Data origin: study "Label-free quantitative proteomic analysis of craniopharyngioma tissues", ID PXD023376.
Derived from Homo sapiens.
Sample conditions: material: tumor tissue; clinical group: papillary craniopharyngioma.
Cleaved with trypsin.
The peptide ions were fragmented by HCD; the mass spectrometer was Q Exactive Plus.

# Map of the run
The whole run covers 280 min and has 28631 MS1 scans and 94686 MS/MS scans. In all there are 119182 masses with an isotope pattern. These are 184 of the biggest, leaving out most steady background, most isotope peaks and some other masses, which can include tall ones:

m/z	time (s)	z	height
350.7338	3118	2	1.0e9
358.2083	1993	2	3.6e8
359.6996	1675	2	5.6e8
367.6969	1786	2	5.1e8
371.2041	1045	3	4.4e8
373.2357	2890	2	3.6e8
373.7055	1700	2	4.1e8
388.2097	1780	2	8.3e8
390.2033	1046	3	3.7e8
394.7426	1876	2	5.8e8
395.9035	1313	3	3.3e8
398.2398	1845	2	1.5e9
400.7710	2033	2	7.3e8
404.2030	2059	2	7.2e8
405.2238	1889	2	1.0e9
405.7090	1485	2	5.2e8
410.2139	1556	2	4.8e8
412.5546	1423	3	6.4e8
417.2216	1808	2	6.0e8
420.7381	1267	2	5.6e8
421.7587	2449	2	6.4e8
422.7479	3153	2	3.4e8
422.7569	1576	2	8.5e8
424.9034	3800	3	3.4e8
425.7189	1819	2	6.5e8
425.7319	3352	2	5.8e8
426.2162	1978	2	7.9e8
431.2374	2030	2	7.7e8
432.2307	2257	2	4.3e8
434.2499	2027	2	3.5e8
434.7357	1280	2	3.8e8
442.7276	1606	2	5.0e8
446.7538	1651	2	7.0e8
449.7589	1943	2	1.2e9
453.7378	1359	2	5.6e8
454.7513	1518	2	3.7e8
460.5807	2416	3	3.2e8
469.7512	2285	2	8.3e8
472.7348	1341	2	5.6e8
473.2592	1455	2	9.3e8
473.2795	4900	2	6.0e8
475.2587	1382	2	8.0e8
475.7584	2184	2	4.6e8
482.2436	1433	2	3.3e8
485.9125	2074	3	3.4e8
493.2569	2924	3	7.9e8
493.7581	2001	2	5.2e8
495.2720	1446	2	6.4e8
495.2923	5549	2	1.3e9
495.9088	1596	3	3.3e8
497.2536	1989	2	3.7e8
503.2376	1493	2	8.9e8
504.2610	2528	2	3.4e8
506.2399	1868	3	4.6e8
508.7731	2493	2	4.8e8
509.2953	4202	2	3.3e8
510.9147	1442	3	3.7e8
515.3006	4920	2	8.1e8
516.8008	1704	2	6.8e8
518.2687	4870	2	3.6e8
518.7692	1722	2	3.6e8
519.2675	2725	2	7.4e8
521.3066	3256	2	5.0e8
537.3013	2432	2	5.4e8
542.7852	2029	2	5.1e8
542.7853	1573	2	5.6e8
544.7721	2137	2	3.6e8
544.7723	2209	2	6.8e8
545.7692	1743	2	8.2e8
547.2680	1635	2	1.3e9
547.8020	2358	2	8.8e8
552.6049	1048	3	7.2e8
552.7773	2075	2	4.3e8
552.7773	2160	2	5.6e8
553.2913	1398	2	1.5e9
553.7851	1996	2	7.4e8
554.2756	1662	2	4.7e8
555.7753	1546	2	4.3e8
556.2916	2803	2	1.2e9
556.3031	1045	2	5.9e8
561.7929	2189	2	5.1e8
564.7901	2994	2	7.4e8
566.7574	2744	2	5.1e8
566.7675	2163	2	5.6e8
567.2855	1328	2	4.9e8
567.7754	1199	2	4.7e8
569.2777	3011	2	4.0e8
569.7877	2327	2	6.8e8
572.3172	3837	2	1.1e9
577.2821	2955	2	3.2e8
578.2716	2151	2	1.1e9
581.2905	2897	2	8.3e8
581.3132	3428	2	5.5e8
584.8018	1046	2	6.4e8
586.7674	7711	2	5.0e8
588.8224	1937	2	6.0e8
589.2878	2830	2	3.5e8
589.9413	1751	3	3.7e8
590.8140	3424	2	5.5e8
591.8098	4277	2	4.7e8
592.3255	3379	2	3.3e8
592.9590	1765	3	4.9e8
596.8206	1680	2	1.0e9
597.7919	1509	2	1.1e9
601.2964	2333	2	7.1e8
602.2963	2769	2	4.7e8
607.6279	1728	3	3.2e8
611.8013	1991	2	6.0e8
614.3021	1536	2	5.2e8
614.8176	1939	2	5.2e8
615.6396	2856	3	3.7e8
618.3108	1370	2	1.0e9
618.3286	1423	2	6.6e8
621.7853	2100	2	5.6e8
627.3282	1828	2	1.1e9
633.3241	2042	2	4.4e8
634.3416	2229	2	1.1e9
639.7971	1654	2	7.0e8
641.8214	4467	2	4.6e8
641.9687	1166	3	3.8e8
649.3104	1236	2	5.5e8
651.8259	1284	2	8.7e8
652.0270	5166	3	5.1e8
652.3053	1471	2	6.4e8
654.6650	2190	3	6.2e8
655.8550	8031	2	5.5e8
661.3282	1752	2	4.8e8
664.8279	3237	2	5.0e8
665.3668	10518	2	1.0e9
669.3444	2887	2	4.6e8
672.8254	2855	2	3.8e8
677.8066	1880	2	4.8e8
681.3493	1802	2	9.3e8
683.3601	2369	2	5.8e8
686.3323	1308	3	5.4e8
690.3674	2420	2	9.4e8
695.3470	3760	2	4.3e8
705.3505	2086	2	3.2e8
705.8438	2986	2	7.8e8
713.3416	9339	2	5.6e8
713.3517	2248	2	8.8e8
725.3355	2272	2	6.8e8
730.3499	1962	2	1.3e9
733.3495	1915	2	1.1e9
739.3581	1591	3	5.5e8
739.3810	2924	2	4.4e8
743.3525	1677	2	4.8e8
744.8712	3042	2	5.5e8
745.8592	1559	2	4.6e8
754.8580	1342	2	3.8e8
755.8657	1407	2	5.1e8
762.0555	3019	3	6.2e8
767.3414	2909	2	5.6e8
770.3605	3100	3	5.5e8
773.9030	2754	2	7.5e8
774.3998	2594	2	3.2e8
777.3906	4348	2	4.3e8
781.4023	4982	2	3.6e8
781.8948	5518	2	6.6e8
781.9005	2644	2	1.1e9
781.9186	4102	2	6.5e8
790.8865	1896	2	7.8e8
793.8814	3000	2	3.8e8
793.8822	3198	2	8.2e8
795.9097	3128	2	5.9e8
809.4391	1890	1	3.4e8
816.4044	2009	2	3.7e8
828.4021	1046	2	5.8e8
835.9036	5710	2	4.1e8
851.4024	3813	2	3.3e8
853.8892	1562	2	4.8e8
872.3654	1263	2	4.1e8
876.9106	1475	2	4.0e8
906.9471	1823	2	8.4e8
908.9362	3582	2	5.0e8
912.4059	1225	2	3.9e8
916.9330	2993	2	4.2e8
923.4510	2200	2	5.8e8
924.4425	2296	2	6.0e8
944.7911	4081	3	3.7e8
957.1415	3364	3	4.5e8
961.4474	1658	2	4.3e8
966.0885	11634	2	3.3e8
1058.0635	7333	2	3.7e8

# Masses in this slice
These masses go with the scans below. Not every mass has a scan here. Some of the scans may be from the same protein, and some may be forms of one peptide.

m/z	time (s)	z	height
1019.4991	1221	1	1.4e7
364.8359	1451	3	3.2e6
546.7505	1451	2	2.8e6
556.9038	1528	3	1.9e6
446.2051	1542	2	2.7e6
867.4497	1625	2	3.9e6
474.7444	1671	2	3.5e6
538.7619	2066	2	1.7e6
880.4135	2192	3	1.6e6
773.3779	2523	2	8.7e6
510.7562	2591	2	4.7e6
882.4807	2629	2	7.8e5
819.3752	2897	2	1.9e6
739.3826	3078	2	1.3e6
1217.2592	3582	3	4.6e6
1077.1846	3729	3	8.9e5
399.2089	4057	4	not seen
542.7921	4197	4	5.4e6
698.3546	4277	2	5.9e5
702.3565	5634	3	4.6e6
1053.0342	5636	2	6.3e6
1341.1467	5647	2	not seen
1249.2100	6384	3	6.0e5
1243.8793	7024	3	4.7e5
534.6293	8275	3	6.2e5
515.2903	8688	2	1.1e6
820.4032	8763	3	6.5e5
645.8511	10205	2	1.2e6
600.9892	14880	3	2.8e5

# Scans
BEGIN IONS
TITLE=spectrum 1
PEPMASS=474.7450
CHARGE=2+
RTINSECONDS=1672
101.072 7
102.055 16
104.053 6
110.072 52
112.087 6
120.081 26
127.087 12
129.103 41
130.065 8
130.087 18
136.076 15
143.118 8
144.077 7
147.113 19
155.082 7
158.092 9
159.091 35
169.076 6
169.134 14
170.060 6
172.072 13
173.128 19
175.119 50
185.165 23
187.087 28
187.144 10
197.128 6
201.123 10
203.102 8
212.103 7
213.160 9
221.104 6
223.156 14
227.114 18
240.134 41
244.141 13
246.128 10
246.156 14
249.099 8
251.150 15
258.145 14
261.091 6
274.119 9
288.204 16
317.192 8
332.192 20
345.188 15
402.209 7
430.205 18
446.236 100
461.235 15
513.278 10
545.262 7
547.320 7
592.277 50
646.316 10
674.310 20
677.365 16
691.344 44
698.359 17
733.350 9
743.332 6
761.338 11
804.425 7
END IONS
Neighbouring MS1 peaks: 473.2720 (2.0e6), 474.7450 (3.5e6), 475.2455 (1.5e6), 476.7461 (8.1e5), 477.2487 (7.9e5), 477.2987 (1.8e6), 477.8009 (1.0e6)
Sequence: GSLVMEGQK (confidence 99%)
Protein: Alpha-2-macroglobulin-like protein 1 (A2ML1, A8K2U0)
Explained peaks: 446.236 [y8++], 592.277 [y5], 691.344 [y6], 240.134 [b3-H2O], 129.103 [y1-H2O], 332.192 [y3], 674.310 [b7], 147.113 [y1], 130.087 [y1-NH3], 102.055 [imm E], 461.235 [y4], 258.145 [b3], 804.425 [y7], 101.072 [imm Q], 104.053 [imm M]

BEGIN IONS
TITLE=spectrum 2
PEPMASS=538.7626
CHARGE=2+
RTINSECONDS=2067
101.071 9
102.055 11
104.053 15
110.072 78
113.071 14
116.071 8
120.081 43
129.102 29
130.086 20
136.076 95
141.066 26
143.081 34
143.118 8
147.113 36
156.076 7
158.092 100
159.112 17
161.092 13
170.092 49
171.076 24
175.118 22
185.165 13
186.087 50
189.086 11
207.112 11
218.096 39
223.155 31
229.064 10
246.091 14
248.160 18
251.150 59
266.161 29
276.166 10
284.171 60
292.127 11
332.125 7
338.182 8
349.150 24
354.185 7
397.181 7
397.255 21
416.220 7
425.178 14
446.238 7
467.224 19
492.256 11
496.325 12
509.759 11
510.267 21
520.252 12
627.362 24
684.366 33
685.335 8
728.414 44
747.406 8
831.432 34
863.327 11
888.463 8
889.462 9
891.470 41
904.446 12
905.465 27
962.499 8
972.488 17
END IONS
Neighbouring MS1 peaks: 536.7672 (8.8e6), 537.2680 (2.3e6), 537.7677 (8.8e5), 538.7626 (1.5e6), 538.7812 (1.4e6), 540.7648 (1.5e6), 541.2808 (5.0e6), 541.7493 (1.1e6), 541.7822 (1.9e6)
Sequence: NMFGETLHK (confidence 99%)
Protein: Neurofibromin (NF1, P21359)
Explained peaks: 110.072 [imm H], 284.171 [y2], 120.081 [imm F], 218.096 [a2], 147.113 [y1], 831.432 [y7], 684.366 [y6], 266.161 [y2-H2O], 129.102 [y1-H2O], 397.255 [y3], 130.086 [y1-NH3], 104.053 [imm M], 246.091 [b2], 102.055 [imm E], 229.064 [b2-NH3], 416.220 [y7++]

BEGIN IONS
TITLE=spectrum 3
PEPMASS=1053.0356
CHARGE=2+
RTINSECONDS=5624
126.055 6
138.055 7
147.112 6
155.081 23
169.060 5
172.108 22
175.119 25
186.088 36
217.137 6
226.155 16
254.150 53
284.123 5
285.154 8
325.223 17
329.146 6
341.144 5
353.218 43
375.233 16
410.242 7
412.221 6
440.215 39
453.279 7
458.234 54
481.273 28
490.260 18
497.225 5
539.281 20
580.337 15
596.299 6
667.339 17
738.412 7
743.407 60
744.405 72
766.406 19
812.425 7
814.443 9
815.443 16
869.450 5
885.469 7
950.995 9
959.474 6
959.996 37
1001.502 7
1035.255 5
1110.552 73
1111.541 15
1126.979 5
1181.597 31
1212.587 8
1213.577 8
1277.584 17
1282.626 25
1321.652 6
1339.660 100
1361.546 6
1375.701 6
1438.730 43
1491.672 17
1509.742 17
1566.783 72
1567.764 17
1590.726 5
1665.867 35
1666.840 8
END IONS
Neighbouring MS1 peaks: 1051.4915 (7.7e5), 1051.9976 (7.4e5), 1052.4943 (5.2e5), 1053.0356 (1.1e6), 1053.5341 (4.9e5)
Sequence: GEPGVVGAVGTAGPSGPSGLPGER (confidence 99%)
Protein: Collagen alpha-2(I) chain (COL1A2, P08123)
Explained peaks: 1339.660 [y15], 1110.552 [y12], 1566.783 [y18], 458.234 [y4], 254.150 [PGV internal], 1438.730 [y16], 353.218 [PGVV internal], 440.215 [b5], 959.996 [y22++], 1665.867 [y19], 1181.597 [y13], 481.273 [PGVVGA internal], 1282.626 [y14], 175.119 [y1], 155.081 [PG internal], 539.281 [b6], 766.406 [b9], 1509.742 [y17], 667.339 [b8], 950.995 [y22-H2O++], 410.242 [PGVVG internal], 812.425 [y8], 738.412 [a9], 596.299 [b7], 412.221 [a5], 1321.652 [y15-H2O], 329.146 [SGPS internal], 341.144 [b4], 169.060 [b2-H2O], 284.123 [b3], 869.450 [y9]
Probable second peptide in the scan: GQVGGDVNVEM(ox)DAAPGVDLSR, charge 2, m/z 1051.49; its peaks: 186.088 [b2], 285.154 [b3], 375.233 [y3], 490.260 [y4], 743.407 [y7], 814.443 [y8]

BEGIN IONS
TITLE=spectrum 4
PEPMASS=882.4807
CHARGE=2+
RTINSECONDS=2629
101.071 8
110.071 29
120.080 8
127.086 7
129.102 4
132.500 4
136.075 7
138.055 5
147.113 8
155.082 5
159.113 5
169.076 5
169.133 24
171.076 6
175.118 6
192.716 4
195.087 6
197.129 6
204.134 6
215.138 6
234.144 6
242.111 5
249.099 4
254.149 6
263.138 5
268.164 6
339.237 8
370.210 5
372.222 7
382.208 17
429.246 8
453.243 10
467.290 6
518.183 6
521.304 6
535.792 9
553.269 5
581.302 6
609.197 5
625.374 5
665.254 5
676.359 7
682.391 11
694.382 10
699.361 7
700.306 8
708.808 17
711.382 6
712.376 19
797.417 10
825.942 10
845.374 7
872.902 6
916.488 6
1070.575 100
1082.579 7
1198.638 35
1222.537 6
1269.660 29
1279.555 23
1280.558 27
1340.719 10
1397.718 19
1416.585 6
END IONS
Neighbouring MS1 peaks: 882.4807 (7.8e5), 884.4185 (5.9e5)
Sequence: IGPVGAAGAPGPHGPVGPAGK (confidence 99%)
Protein: Collagen alpha-2(I) chain (COL1A2, P08123)
Explained peaks: 1070.575 [y12], 1198.638 [y14], 110.071 [imm H], 1269.660 [y15], 169.133 [PV-CO internal], 1397.718 [y17], 682.391 [y8], 797.417 [y19++], 825.942 [y20++], 453.243 [PVGAAG internal], 694.382 [b9], 1340.719 [y16], 535.792 [y12++], 147.113 [y1], 429.246 [y5], 372.222 [y4], 699.361 [y17++], 1082.579 [b13], 127.086 [GP-CO internal], 254.149 [GPV internal], 204.134 [y2], 916.488 [y10], 197.129 [PV internal], 268.164 [b3], 195.087 [HG internal], 625.374 [y7], 155.082 [GP internal], 129.102 [y1-H2O]

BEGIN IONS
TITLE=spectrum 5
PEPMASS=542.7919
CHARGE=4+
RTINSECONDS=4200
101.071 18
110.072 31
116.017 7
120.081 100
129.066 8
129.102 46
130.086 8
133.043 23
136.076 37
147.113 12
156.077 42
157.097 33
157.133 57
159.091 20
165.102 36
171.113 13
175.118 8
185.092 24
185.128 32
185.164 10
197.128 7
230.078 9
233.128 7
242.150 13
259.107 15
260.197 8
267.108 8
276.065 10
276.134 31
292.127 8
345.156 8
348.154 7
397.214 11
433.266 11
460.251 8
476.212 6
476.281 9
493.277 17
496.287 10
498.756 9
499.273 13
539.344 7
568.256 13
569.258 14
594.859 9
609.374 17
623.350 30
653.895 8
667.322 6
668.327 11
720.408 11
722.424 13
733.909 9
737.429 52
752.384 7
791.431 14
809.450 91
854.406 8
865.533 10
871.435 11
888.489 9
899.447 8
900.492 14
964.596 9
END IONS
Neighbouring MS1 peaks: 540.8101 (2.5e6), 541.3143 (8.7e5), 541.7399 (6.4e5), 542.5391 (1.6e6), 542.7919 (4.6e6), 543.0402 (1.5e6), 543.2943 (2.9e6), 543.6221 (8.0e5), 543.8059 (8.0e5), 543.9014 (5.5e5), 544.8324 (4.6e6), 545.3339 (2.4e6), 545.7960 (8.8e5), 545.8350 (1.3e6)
Sequence: ALLGAC(cam)DC(cam)TQIVKPSGVHLK isolated at M+1 (confidence 99%)
Protein: Pseudokinase FAM20A (FAM20A, Q96MK3)
Explained peaks: 157.133 [a2], 737.429 [y7], 129.102 [y1-H2O], 185.128 [b2], 110.072 [imm H], 623.350 [y6-NH3], 133.043 [imm C(cam)], 101.071 [imm Q], 791.431 [y14++], 242.150 [LGA internal], 147.113 [y1], 720.408 [y7-NH3], 433.266 [y8++], 871.435 [y15++], 865.533 [y8], 733.909 [y13++], 594.859 [y11-NH3++], 964.596 [y9], 653.895 [y12++], 130.086 [y1-NH3], 260.197 [y2], 539.344 [y10++]

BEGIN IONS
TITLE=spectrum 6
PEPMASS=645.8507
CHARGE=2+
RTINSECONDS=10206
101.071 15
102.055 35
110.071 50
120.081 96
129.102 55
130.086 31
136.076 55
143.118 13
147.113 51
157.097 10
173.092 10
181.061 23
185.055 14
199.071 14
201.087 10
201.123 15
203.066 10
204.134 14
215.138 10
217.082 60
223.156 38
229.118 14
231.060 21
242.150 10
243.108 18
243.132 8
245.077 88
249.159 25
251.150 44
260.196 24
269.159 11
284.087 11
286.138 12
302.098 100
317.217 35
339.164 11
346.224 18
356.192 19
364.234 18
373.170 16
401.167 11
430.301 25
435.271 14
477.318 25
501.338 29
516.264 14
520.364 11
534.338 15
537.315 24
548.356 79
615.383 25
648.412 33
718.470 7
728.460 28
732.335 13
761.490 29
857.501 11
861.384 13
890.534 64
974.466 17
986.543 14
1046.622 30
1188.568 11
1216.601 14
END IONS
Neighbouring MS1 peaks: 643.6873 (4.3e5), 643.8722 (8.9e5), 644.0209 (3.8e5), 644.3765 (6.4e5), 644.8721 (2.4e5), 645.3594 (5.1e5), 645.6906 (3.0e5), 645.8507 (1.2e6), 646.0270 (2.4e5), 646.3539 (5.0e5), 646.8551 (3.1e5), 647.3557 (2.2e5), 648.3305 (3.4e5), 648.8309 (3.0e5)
Sequence: DEGVELFAIGIK (confidence 99%)
Protein: Collagen alpha-1(XII) chain (COL12A1, Q99715)
Explained peaks: 302.098 [b3], 120.081 [imm F], 245.077 [b2], 890.534 [y8], 217.082 [a2], 129.102 [y1-H2O], 147.113 [y1], 102.055 [imm E], 317.217 [y3], 648.412 [y6], 130.086 [y1-NH3], 1046.622 [y10], 501.338 [y5], 761.490 [y7], 430.301 [y4], 260.196 [y2], 373.170 [a4], 201.123 [VE-CO internal], 229.118 [VE internal], 286.138 [EGV internal], 284.087 [b3-H2O], 401.167 [b4], 157.097 [GV internal], 215.138 [EL-CO internal], 242.150 [AIG internal], 243.132 [EL internal]

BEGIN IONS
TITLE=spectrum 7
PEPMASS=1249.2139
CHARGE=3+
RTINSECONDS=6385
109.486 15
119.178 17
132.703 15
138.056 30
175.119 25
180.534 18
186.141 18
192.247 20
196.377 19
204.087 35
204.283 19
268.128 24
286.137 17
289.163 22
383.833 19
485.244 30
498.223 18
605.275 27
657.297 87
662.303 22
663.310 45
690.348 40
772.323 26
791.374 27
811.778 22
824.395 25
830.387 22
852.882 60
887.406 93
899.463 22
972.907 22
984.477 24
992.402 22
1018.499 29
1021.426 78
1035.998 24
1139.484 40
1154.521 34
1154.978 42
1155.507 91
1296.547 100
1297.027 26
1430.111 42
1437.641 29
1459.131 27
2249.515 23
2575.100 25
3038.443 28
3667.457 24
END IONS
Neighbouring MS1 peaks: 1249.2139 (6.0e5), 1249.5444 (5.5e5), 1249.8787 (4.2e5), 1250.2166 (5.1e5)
Sequence: GPQGHQGPAGPP(ox)GP(ox)P(ox)GPP(ox)GPP(ox)GVSGGGYDFGYDGDFYR (confidence 35%)
Protein: Collagen alpha-2(I) chain (COL1A2, P08123), if the peptide is right
Explained peaks: 1296.547 [y25++], 887.406 [b10], 657.297 [y5], 1021.426 [y19++], 852.882 [b19++], 1430.111 [y28++], 1154.978 [y22++], 1139.484 [y9], 1154.521 [b13], 485.244 [y3], 1437.641 [b16], 605.275 [b6], 772.323 [y6], 175.119 [y1], 824.395 [b18++], 2575.100 [y25-NH3], 1035.998 [b23++], 984.477 [b11], 268.128 [GPP(ox) internal], 830.387 [b9], 662.303 [b7], 992.402 [y8], 972.907 [y18++]

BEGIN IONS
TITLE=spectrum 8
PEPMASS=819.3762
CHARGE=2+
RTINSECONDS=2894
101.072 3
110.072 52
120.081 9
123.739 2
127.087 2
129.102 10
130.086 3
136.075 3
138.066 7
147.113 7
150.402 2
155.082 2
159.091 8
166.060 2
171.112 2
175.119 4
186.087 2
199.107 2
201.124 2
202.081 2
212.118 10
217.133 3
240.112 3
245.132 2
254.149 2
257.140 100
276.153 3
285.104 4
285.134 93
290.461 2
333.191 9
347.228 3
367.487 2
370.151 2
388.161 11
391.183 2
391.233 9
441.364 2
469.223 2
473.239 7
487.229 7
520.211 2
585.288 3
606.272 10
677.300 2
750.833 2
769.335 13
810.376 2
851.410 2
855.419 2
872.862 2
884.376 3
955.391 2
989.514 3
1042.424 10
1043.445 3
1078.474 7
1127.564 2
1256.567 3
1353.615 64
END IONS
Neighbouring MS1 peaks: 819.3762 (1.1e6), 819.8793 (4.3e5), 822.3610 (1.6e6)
Sequence: HFPTISADYSQDEK (confidence 99%)
Protein: Pseudokinase FAM20A (FAM20A, Q96MK3)
Explained peaks: 257.140 [a2], 285.134 [b2], 1353.615 [y12], 110.072 [imm H], 769.335 [y6], 1042.424 [y9], 129.102 [y1-H2O], 606.272 [y5], 120.081 [imm F], 147.113 [y1], 130.086 [y1-NH3], 1256.567 [y11], 585.288 [PTISAD internal], 276.153 [y2], 101.072 [imm Q], 884.376 [y7], 136.075 [imm Y], 391.183 [y3], 199.107 [PT internal], 750.833 [y13++], 955.391 [y8], 851.410 [b8-H2O], 810.376 [parent-H2O++], 677.300 [y12++], 201.124 [IS internal], 171.112 [PT-CO internal]

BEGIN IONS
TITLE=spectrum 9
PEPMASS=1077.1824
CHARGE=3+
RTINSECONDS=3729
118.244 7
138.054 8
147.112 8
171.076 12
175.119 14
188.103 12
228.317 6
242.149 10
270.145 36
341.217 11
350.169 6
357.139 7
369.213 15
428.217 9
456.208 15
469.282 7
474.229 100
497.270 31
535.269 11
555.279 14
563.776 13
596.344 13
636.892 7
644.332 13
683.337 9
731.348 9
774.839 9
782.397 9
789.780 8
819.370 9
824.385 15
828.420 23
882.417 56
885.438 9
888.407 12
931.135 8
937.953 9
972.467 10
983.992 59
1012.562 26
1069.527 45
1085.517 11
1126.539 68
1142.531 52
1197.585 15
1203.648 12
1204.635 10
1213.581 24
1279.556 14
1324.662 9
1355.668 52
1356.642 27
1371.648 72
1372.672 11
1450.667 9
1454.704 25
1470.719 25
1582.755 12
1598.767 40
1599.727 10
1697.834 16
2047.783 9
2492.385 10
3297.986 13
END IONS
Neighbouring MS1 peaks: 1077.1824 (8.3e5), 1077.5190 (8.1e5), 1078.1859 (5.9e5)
Sequence: GP(ox)SGPP(ox)GPDGNKGEP(ox)GVVGAVGTAGPSGPSGLP(ox)GER (confidence 30%); or GPSGP(ox)P(ox)GPDGNKGEP(ox)GVVGAVGTAGPSGPSGLP(ox)GER (confidence 5%)
Protein: Collagen alpha-2(I) chain (COL1A2, P08123), if the peptide is right
Explained peaks under the best match: 474.229 [y4], 1126.539 [y12], 1355.668 [y15], 1069.527 [y11], 270.145 [P(ox)GV internal], 497.270 [P(ox)GVVGA internal], 1454.704 [y16], 828.420 [y8], 369.213 [P(ox)GVV internal], 1197.585 [y13], 824.385 [b18++], 175.119 [y1], 1279.556 [b14], 644.332 [y6], 563.776 [y12++], 888.407 [b20++], 1582.755 [y18], 171.076 [b2], 535.269 [y11++], 972.467 [y10], 937.953 [b21++], 774.839 [b17++], 885.438 [y9], 1324.662 [y29++], 357.139 [GEP(ox)G internal]

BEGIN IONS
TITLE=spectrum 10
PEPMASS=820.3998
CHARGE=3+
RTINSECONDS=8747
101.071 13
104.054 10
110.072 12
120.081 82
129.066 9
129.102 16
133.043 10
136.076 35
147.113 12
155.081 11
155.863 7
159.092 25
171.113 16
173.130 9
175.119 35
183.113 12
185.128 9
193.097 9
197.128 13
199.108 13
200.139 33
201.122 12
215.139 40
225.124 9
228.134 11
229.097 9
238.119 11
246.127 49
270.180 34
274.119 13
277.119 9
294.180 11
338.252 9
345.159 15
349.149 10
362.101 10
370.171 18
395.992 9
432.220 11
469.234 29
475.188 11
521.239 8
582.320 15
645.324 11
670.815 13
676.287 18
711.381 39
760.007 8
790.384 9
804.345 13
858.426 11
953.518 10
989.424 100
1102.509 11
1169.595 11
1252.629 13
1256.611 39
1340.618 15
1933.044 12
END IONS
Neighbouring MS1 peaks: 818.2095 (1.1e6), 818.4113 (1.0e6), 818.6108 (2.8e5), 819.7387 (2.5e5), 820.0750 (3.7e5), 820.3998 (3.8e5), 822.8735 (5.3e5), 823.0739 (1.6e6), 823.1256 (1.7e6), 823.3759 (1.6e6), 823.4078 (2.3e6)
Sequence: ELPGSQVIFEGPTLGQQEDQER isolated at M+2 (confidence 85%); or ELPGSQ(deam)VIFEGPTLGQQEDQER isolated at M+1 (confidence 5%)
Protein: Na(+)/citrate cotransporter (SLC13A5, Q86YT5)
Explained peaks under the best match: 989.424 [y8], 120.081 [imm F], 215.139 [a2], 175.119 [y1], 370.171 [PGSQ internal], 676.287 [y5], 582.320 [PGSQVI internal], 1340.618 [y12-NH3], 101.071 [imm Q], 804.345 [y6], 1102.509 [y9], 432.220 [y3], 225.124 [b2-H2O]

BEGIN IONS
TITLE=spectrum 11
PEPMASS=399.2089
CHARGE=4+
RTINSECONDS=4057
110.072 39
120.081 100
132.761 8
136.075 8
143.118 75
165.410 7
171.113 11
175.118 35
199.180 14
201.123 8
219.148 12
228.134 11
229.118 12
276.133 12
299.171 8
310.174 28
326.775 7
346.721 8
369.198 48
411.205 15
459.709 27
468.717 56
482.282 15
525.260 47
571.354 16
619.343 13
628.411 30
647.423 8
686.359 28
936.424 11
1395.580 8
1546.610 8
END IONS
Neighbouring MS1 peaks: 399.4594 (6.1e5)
Sequence: GLGAFVIDSDHLGHR (confidence 99%)
Protein: Bifunctional coenzyme A synthase (COASY, Q13057)
Explained peaks: 120.081 [imm F], 143.118 [a2], 468.717 [y8++], 369.198 [y3], 525.260 [y9++], 110.072 [imm H], 175.118 [y1], 310.174 [y5++], 459.709 [y8-H2O++], 411.205 [y7++], 482.282 [y4], 619.343 [y5], 229.118 [ID internal], 276.133 [GAF internal], 936.424 [y8], 171.113 [b2], 228.134 [b3], 201.123 [ID-CO internal], 299.171 [b4]

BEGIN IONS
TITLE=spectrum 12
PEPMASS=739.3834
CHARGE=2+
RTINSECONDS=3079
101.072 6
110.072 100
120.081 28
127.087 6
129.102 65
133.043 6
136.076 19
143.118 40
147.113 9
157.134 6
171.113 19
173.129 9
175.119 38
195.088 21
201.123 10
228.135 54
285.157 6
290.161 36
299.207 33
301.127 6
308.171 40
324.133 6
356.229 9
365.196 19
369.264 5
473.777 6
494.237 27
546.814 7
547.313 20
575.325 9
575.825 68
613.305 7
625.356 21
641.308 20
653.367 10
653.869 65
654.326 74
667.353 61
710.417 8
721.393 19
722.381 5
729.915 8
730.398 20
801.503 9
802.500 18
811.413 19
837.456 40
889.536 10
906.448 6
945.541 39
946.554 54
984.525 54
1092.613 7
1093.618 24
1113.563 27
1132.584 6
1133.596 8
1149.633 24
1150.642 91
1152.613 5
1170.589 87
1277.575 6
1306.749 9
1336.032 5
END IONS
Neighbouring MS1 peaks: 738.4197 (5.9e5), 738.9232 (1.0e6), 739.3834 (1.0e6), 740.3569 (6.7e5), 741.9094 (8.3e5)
Sequence: GLHGEFGLP(ox)GPAGPR (confidence 65%)
Protein: Collagen alpha-2(I) chain (COL1A2, P08123), if the peptide is right
Explained peaks: 110.072 [imm H], 1170.589 [y12], 654.326 [y13++], 667.353 [y7], 984.525 [y10], 308.171 [b3], 143.118 [a2], 837.456 [y9], 175.119 [y1], 290.161 [b3-H2O], 120.081 [imm F], 494.237 [b5], 1113.563 [y11], 195.088 [HG internal], 641.308 [b6], 365.196 [b4], 811.413 [b8], 171.113 [b2], 613.305 [a6], 906.448 [b9-H2O]

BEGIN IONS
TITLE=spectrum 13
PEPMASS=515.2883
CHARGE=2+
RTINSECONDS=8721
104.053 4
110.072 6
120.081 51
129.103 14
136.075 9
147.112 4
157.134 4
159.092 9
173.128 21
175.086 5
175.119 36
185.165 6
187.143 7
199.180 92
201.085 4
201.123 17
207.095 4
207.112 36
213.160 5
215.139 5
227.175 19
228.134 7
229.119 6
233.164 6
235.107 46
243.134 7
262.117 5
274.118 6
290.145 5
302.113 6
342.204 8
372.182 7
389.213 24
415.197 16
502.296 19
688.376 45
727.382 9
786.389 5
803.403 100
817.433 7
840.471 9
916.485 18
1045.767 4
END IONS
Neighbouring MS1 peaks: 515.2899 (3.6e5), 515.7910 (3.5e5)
Sequence: LLDWLVDR (confidence 99%)
Protein: CDK5 regulatory subunit-associated protein 3 (CDK5RAP3, Q96JB5)
Explained peaks: 803.403 [y6], 199.180 [a2], 688.376 [y5], 175.119 [y1], 389.213 [y3], 502.296 [y4], 227.175 [b2], 916.485 [y7], 201.123 [LD-CO internal], 415.197 [LDW internal], 159.092 [imm W], 342.204 [b3], 372.182 [y3-NH3], 229.119 [LD internal], 274.118 [DW-CO internal], 302.113 [DW internal], 185.165 [LV-CO internal], 290.145 [y2], 213.160 [LV internal]

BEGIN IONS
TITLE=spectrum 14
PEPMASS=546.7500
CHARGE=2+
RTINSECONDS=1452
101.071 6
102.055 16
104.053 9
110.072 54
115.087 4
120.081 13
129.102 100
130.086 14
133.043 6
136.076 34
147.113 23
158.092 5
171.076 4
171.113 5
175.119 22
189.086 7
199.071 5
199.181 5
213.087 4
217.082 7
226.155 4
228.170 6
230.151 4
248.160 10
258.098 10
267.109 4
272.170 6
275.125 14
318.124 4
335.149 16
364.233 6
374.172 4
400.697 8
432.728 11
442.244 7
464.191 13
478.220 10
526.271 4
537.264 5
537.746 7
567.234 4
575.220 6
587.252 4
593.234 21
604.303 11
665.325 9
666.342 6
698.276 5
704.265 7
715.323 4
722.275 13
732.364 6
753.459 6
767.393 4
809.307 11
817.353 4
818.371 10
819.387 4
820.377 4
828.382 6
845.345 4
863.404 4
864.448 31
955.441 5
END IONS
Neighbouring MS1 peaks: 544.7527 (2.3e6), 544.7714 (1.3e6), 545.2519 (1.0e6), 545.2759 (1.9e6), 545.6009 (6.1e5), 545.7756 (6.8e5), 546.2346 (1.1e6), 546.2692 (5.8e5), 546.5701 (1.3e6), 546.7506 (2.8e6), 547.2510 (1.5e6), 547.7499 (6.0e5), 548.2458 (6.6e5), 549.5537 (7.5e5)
Sequence: HHYEMFTK (confidence 99%)
Protein: Pseudokinase FAM20A (FAM20A, Q96MK3)
Explained peaks: 129.102 [y1-H2O], 110.072 [imm H], 136.076 [imm Y], 147.113 [y1], 102.055 [imm E], 130.086 [y1-NH3], 275.125 [b2], 120.081 [imm F], 478.220 [y7++], 818.371 [y6], 248.160 [y2], 104.053 [imm M], 537.746 [parent-H2O++], 698.276 [b5], 955.441 [y7], 567.234 [b4], 845.345 [b6], 526.271 [y4], 230.151 [y2-H2O]
Probable second peptide in the scan: IIHEDGYSEEEC(cam)R, charge 3, m/z 546.23; its peaks: 175.119 [y1], 335.149 [y2], 364.233 [b3], 464.191 [y3], 593.234 [y4], 665.325 [b6], 722.275 [y5], 809.307 [y6]

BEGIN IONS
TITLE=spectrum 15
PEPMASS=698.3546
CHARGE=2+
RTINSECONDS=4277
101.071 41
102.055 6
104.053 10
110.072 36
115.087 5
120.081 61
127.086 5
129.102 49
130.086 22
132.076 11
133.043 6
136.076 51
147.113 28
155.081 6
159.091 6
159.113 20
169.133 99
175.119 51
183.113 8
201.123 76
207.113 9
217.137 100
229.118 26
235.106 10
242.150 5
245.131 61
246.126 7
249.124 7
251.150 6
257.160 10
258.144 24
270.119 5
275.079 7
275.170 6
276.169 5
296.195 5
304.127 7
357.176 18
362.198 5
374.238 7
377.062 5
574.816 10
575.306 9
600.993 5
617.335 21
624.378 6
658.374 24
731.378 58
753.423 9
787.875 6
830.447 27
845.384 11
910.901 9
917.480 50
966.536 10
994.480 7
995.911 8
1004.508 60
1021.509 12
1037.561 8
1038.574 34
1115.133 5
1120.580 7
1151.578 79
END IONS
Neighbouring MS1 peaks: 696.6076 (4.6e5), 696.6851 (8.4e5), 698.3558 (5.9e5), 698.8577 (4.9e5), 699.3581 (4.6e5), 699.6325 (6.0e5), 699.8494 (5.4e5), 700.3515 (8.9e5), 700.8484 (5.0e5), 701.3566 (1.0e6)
Sequence: LMFSSVNSNLQR (confidence 99%)
Protein: E3 ubiquitin-protein ligase MARCHF5 (MARCHF5, Q9NX47)
Explained peaks: 217.137 [a2], 1151.578 [y10], 245.131 [b2], 120.081 [imm F], 1004.508 [y9], 731.378 [y6], 175.119 [y1], 917.480 [y8], 101.071 [imm Q], 830.447 [y7], 617.335 [y5], 235.106 [FS internal], 104.053 [imm M], 207.113 [FS-CO internal], 242.150 [LQ internal]

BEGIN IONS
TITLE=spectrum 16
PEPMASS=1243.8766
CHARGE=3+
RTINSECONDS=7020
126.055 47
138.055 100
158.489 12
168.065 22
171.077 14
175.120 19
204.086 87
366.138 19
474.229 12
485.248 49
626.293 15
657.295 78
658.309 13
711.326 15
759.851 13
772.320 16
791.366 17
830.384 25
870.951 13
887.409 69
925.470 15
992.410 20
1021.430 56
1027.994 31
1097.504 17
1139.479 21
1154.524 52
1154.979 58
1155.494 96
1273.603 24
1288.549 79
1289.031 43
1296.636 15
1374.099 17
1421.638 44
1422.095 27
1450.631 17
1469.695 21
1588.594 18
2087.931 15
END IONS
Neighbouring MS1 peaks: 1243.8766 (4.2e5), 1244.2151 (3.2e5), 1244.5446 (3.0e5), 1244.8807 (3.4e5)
Sequence: GPQGHQGPAGP(ox)PGPP(ox)GPP(ox)GPP(ox)GVSGGGYDFGYDGDFYR (confidence 20%); or GPQGHQGPAGPP(ox)GPP(ox)GPP(ox)GP(ox)PGVSGGGYDFGYDGDFYR (confidence 20%)
Protein: Collagen alpha-2(I) chain (COL1A2, P08123), if the peptide is right
Explained peaks under the best match: 1288.549 [y25++], 657.295 [y5], 887.409 [b10], 1154.979 [y22++], 1021.430 [y19++], 1154.524 [b13], 485.248 [y3], 1421.638 [b16], 1027.994 [b23++], 1422.095 [y28++], 830.384 [b9], 1139.479 [y9], 992.410 [y8], 175.120 [y1], 1588.594 [y14], 1450.631 [y29++], 1097.504 [b12], 772.320 [y6], 711.326 [b16++], 626.293 [b14++], 171.077 [GP(ox) internal], 759.851 [b17++]

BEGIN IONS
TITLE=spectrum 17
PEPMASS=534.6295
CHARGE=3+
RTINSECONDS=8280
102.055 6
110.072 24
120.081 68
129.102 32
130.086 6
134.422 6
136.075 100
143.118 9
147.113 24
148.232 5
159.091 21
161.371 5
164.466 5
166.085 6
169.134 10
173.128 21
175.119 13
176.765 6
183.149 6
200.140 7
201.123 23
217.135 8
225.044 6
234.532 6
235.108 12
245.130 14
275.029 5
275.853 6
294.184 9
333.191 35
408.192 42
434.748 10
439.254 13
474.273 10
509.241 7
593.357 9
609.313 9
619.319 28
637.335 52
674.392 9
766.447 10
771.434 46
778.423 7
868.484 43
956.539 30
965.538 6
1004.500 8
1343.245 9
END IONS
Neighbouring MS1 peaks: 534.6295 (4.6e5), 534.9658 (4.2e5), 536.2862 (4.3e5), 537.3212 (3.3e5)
Sequence: KTPFYPPPLLDWK (confidence 99%)
Protein: Na(+)/citrate cotransporter (SLC13A5, Q86YT5)
Explained peaks: 136.075 [imm Y], 120.081 [imm F], 637.335 [b5], 771.434 [y6], 868.484 [y7], 408.192 [PFY internal], 333.191 [y2], 129.102 [y1-H2O], 619.319 [b5-H2O], 147.113 [y1], 159.091 [imm W], 245.130 [PF internal], 439.254 [PLLD internal], 434.748 [y7++], 474.273 [b4], 674.392 [y5], 217.135 [PF-CO internal], 509.241 [TPFY internal], 965.538 [y8], 130.086 [y1-NH3]

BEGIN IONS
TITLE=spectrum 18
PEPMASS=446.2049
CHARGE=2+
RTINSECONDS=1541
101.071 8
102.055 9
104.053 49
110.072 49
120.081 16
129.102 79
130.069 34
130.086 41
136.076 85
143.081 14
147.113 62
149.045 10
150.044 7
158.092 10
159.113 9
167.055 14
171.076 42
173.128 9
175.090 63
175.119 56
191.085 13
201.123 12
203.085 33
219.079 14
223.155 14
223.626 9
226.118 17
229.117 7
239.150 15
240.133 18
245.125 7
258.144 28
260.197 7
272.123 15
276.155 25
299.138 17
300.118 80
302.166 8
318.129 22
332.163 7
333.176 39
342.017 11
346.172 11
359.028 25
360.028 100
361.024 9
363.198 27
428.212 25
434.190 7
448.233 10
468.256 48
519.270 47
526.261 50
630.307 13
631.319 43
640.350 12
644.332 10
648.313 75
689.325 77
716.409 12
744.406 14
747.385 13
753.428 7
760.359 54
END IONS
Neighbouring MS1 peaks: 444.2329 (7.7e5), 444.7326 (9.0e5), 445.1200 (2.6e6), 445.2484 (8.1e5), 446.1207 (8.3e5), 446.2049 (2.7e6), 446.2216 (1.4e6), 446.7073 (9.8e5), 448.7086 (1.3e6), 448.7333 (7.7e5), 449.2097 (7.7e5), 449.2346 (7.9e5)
Sequence: MAYYTSR (confidence 99%)
Protein: Collagen alpha-1(XVI) chain (COL16A1, Q07092)
Explained peaks: 136.076 [imm Y], 689.325 [y5], 175.090 [a2], 175.119 [y1], 760.359 [y6], 526.261 [y4], 104.053 [imm M], 203.085 [b2], 363.198 [y3], 346.172 [y3-NH3], 158.092 [y1-NH3], 245.125 [y2-NH3]

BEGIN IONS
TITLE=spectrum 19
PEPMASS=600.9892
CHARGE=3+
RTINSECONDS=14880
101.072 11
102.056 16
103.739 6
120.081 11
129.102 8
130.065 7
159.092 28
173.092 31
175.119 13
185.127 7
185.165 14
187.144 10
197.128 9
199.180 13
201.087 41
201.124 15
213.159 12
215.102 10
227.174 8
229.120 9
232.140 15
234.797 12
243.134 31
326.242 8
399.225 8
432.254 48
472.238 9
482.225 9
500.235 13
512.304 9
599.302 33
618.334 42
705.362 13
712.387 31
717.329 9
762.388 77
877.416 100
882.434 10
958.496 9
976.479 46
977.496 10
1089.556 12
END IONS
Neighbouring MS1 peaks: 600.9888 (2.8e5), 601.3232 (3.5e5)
Sequence: AEADIVLLVDGSWSIGR (confidence 99%)
Protein: Collagen alpha-1(XII) chain (COL12A1, Q99715)
Explained peaks: 877.416 [y8], 762.388 [y7], 432.254 [y4], 976.479 [y9], 618.334 [y5], 201.087 [b2], 599.302 [b6], 173.092 [a2], 712.387 [b7], 159.092 [imm W], 102.056 [imm E], 201.124 [SI internal], 232.140 [y2], 185.165 [IV-CO internal], 705.362 [y6], 199.180 [LL-CO internal], 500.235 [b5], 175.119 [y1], 213.159 [IV internal], 1089.556 [y10], 215.102 [VD internal], 482.225 [b5-H2O], 472.238 [a5], 227.174 [LL internal], 326.242 [IVL internal], 399.225 [ADIV internal]

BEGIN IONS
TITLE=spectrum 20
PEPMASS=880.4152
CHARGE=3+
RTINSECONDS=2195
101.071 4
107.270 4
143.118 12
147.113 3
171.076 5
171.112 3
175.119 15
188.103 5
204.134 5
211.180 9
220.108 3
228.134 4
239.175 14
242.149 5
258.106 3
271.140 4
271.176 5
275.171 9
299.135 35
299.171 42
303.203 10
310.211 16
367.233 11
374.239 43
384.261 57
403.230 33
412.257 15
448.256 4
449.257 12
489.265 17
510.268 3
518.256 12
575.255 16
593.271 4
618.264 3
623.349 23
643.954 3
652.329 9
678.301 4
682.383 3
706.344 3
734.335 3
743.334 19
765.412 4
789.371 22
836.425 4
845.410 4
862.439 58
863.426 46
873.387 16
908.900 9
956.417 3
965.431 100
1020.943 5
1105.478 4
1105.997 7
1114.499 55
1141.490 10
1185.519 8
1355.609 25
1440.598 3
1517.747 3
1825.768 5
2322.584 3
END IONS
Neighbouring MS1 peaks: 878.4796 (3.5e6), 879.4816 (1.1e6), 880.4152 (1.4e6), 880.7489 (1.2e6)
Sequence: GLAGLP(ox)GQP(ox)GPP(ox)GHP(ox)GPP(ox)GEP(ox)GTDGAAGK (confidence 65%)
Protein: Collagen alpha-1(XVI) chain (COL16A1, Q07092), if the peptide is right
Explained peaks: 965.431 [y21++], 862.439 [b10-H2O], 384.261 [a5], 1114.499 [y24++], 863.426 [b10-NH3], 299.171 [b4], 299.135 [P(ox)GQ internal], 403.230 [y5], 1355.609 [y15], 789.371 [y9], 575.255 [P(ox)GPP(ox)GH internal], 412.257 [b5], 143.118 [a2], 518.256 [y6], 908.900 [y20++], 275.171 [y3], 1020.943 [y22-NH3++], 242.149 [b3], 171.076 [P(ox)G internal], 271.176 [a4], 204.134 [y2], 1105.478 [y24-H2O++], 101.071 [imm Q], 593.271 [y13++], 678.301 [y15++], 147.113 [y1], 171.112 [b2], 956.417 [y21-H2O++]

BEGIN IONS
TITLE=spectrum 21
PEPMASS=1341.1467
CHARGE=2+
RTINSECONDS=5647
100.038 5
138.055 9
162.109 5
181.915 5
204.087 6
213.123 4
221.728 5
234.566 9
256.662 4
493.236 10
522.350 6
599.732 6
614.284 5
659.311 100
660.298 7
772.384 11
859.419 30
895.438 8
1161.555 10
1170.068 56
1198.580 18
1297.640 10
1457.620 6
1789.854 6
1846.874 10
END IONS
Sequence: GDIGPP(ox)GPQGPP(ox)GPQGPNGLSIP(ox)GEQGR (confidence 30%)
Protein: Collagen alpha-1(XII) chain (COL12A1, Q99715), if the peptide is right
Explained peaks: 659.311 [y6], 1170.068 [y24++], 859.419 [y8], 1198.580 [y25++], 772.384 [y7], 1297.640 [y13], 1846.874 [y19], 1161.555 [y24-NH3++], 493.236 [PP(ox)GPQ internal], 895.438 [y18++], 1789.854 [y18]

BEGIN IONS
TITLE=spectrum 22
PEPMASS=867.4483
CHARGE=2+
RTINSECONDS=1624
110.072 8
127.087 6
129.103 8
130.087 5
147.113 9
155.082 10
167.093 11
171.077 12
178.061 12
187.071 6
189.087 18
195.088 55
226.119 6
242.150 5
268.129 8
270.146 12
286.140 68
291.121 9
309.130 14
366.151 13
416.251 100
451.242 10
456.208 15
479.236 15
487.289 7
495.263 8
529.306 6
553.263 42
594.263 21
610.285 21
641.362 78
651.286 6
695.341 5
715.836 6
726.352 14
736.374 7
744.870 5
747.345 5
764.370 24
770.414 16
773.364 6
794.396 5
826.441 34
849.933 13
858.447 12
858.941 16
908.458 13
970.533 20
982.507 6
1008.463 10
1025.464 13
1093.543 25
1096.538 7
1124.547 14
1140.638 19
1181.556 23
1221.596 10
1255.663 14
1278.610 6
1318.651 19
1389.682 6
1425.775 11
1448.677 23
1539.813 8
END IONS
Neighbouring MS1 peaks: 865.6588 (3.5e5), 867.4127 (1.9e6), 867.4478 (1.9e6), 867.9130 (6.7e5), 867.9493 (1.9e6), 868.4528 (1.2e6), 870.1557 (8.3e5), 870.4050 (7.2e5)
Sequence: unassigned

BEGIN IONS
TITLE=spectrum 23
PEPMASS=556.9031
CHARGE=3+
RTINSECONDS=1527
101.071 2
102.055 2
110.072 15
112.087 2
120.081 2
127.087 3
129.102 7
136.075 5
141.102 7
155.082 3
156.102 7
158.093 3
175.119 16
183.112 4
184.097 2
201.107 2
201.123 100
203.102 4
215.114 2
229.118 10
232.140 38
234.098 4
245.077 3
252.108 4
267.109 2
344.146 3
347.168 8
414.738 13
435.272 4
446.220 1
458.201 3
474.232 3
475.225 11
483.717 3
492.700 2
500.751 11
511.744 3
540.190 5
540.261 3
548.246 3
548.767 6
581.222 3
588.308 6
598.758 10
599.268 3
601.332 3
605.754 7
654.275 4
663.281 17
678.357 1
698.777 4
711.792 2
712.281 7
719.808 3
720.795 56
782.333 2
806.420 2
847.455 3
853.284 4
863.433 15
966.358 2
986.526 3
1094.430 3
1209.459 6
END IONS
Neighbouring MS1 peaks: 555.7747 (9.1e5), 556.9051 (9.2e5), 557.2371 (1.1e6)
Sequence: no confident match

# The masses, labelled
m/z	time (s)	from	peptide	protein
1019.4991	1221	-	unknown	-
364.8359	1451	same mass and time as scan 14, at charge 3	HHYEMFTK	FAM20A
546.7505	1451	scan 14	HHYEMFTK	FAM20A
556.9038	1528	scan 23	unknown	-
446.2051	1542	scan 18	MAYYTSR	COL16A1
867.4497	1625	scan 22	unknown	-
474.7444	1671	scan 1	GSLVMEGQK	A2ML1
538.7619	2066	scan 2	NMFGETLHK	NF1
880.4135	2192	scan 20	GLAGLP(ox)GQP(ox)GPP(ox)GHP(ox)GPP(ox)GEP(ox)GTDGAAGK (uncertain)	COL16A1, if the peptide is right
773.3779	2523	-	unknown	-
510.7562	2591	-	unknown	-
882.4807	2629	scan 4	IGPVGAAGAPGPHGPVGPAGK	COL1A2
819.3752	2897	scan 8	HFPTISADYSQDEK	FAM20A
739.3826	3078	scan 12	GLHGEFGLP(ox)GPAGPR (uncertain)	COL1A2, if the peptide is right
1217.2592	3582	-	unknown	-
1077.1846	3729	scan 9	GP(ox)SGPP(ox)GPDGNKGEP(ox)GVVGAVGTAGPSGPSGLP(ox)GER (only a guess)	COL1A2, if the peptide is right
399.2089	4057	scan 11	GLGAFVIDSDHLGHR	COASY
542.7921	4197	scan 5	ALLGAC(cam)DC(cam)TQIVKPSGVHLK isolated at M+1	FAM20A
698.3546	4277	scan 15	LMFSSVNSNLQR	MARCHF5
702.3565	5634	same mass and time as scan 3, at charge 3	GEPGVVGAVGTAGPSGPSGLPGER	COL1A2
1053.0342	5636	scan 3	GEPGVVGAVGTAGPSGPSGLPGER	COL1A2
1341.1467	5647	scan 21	GDIGPP(ox)GPQGPP(ox)GPQGPNGLSIP(ox)GEQGR (only a guess)	COL12A1, if the peptide is right
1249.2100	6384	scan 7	GPQGHQGPAGPP(ox)GP(ox)P(ox)GPP(ox)GPP(ox)GVSGGGYDFGYDGDFYR (only a guess)	COL1A2, if the peptide is right
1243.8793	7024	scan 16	GPQGHQGPAGP(ox)PGPP(ox)GPP(ox)GPP(ox)GVSGGGYDFGYDGDFYR (only a guess)	COL1A2, if the peptide is right
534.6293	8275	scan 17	KTPFYPPPLLDWK	SLC13A5
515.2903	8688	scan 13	LLDWLVDR	CDK5RAP3
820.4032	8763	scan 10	ELPGSQVIFEGPTLGQQEDQER isolated at M+2	SLC13A5
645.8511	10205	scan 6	DEGVELFAIGIK	COL12A1
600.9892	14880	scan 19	AEADIVLLVDGSWSIGR	COL12A1

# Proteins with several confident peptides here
- Scans 3 and 4: 2 peptides of Collagen alpha-2(I) chain (COL1A2, P08123). These scans cover residues 622-645 and 954-974 of its 1366 residues. Scans 7, 9, 12 and 16 may belong here too.
- Scans 5, 8 and 14: 3 peptides of Pseudokinase FAM20A (FAM20A, Q96MK3). These scans cover residues 190-223 and 412-419 of its 541 residues.
- Scans 6 and 19: 2 peptides of Collagen alpha-1(XII) chain (COL12A1, Q99715). These scans cover residues 1196-1212 and 1325-1336 of its 3063 residues. Scan 21 may belong here too.
- Scans 10 and 17: 2 peptides of Na(+)/citrate cotransporter (SLC13A5, Q86YT5). These scans cover residues 180-201 and 388-400 of its 568 residues.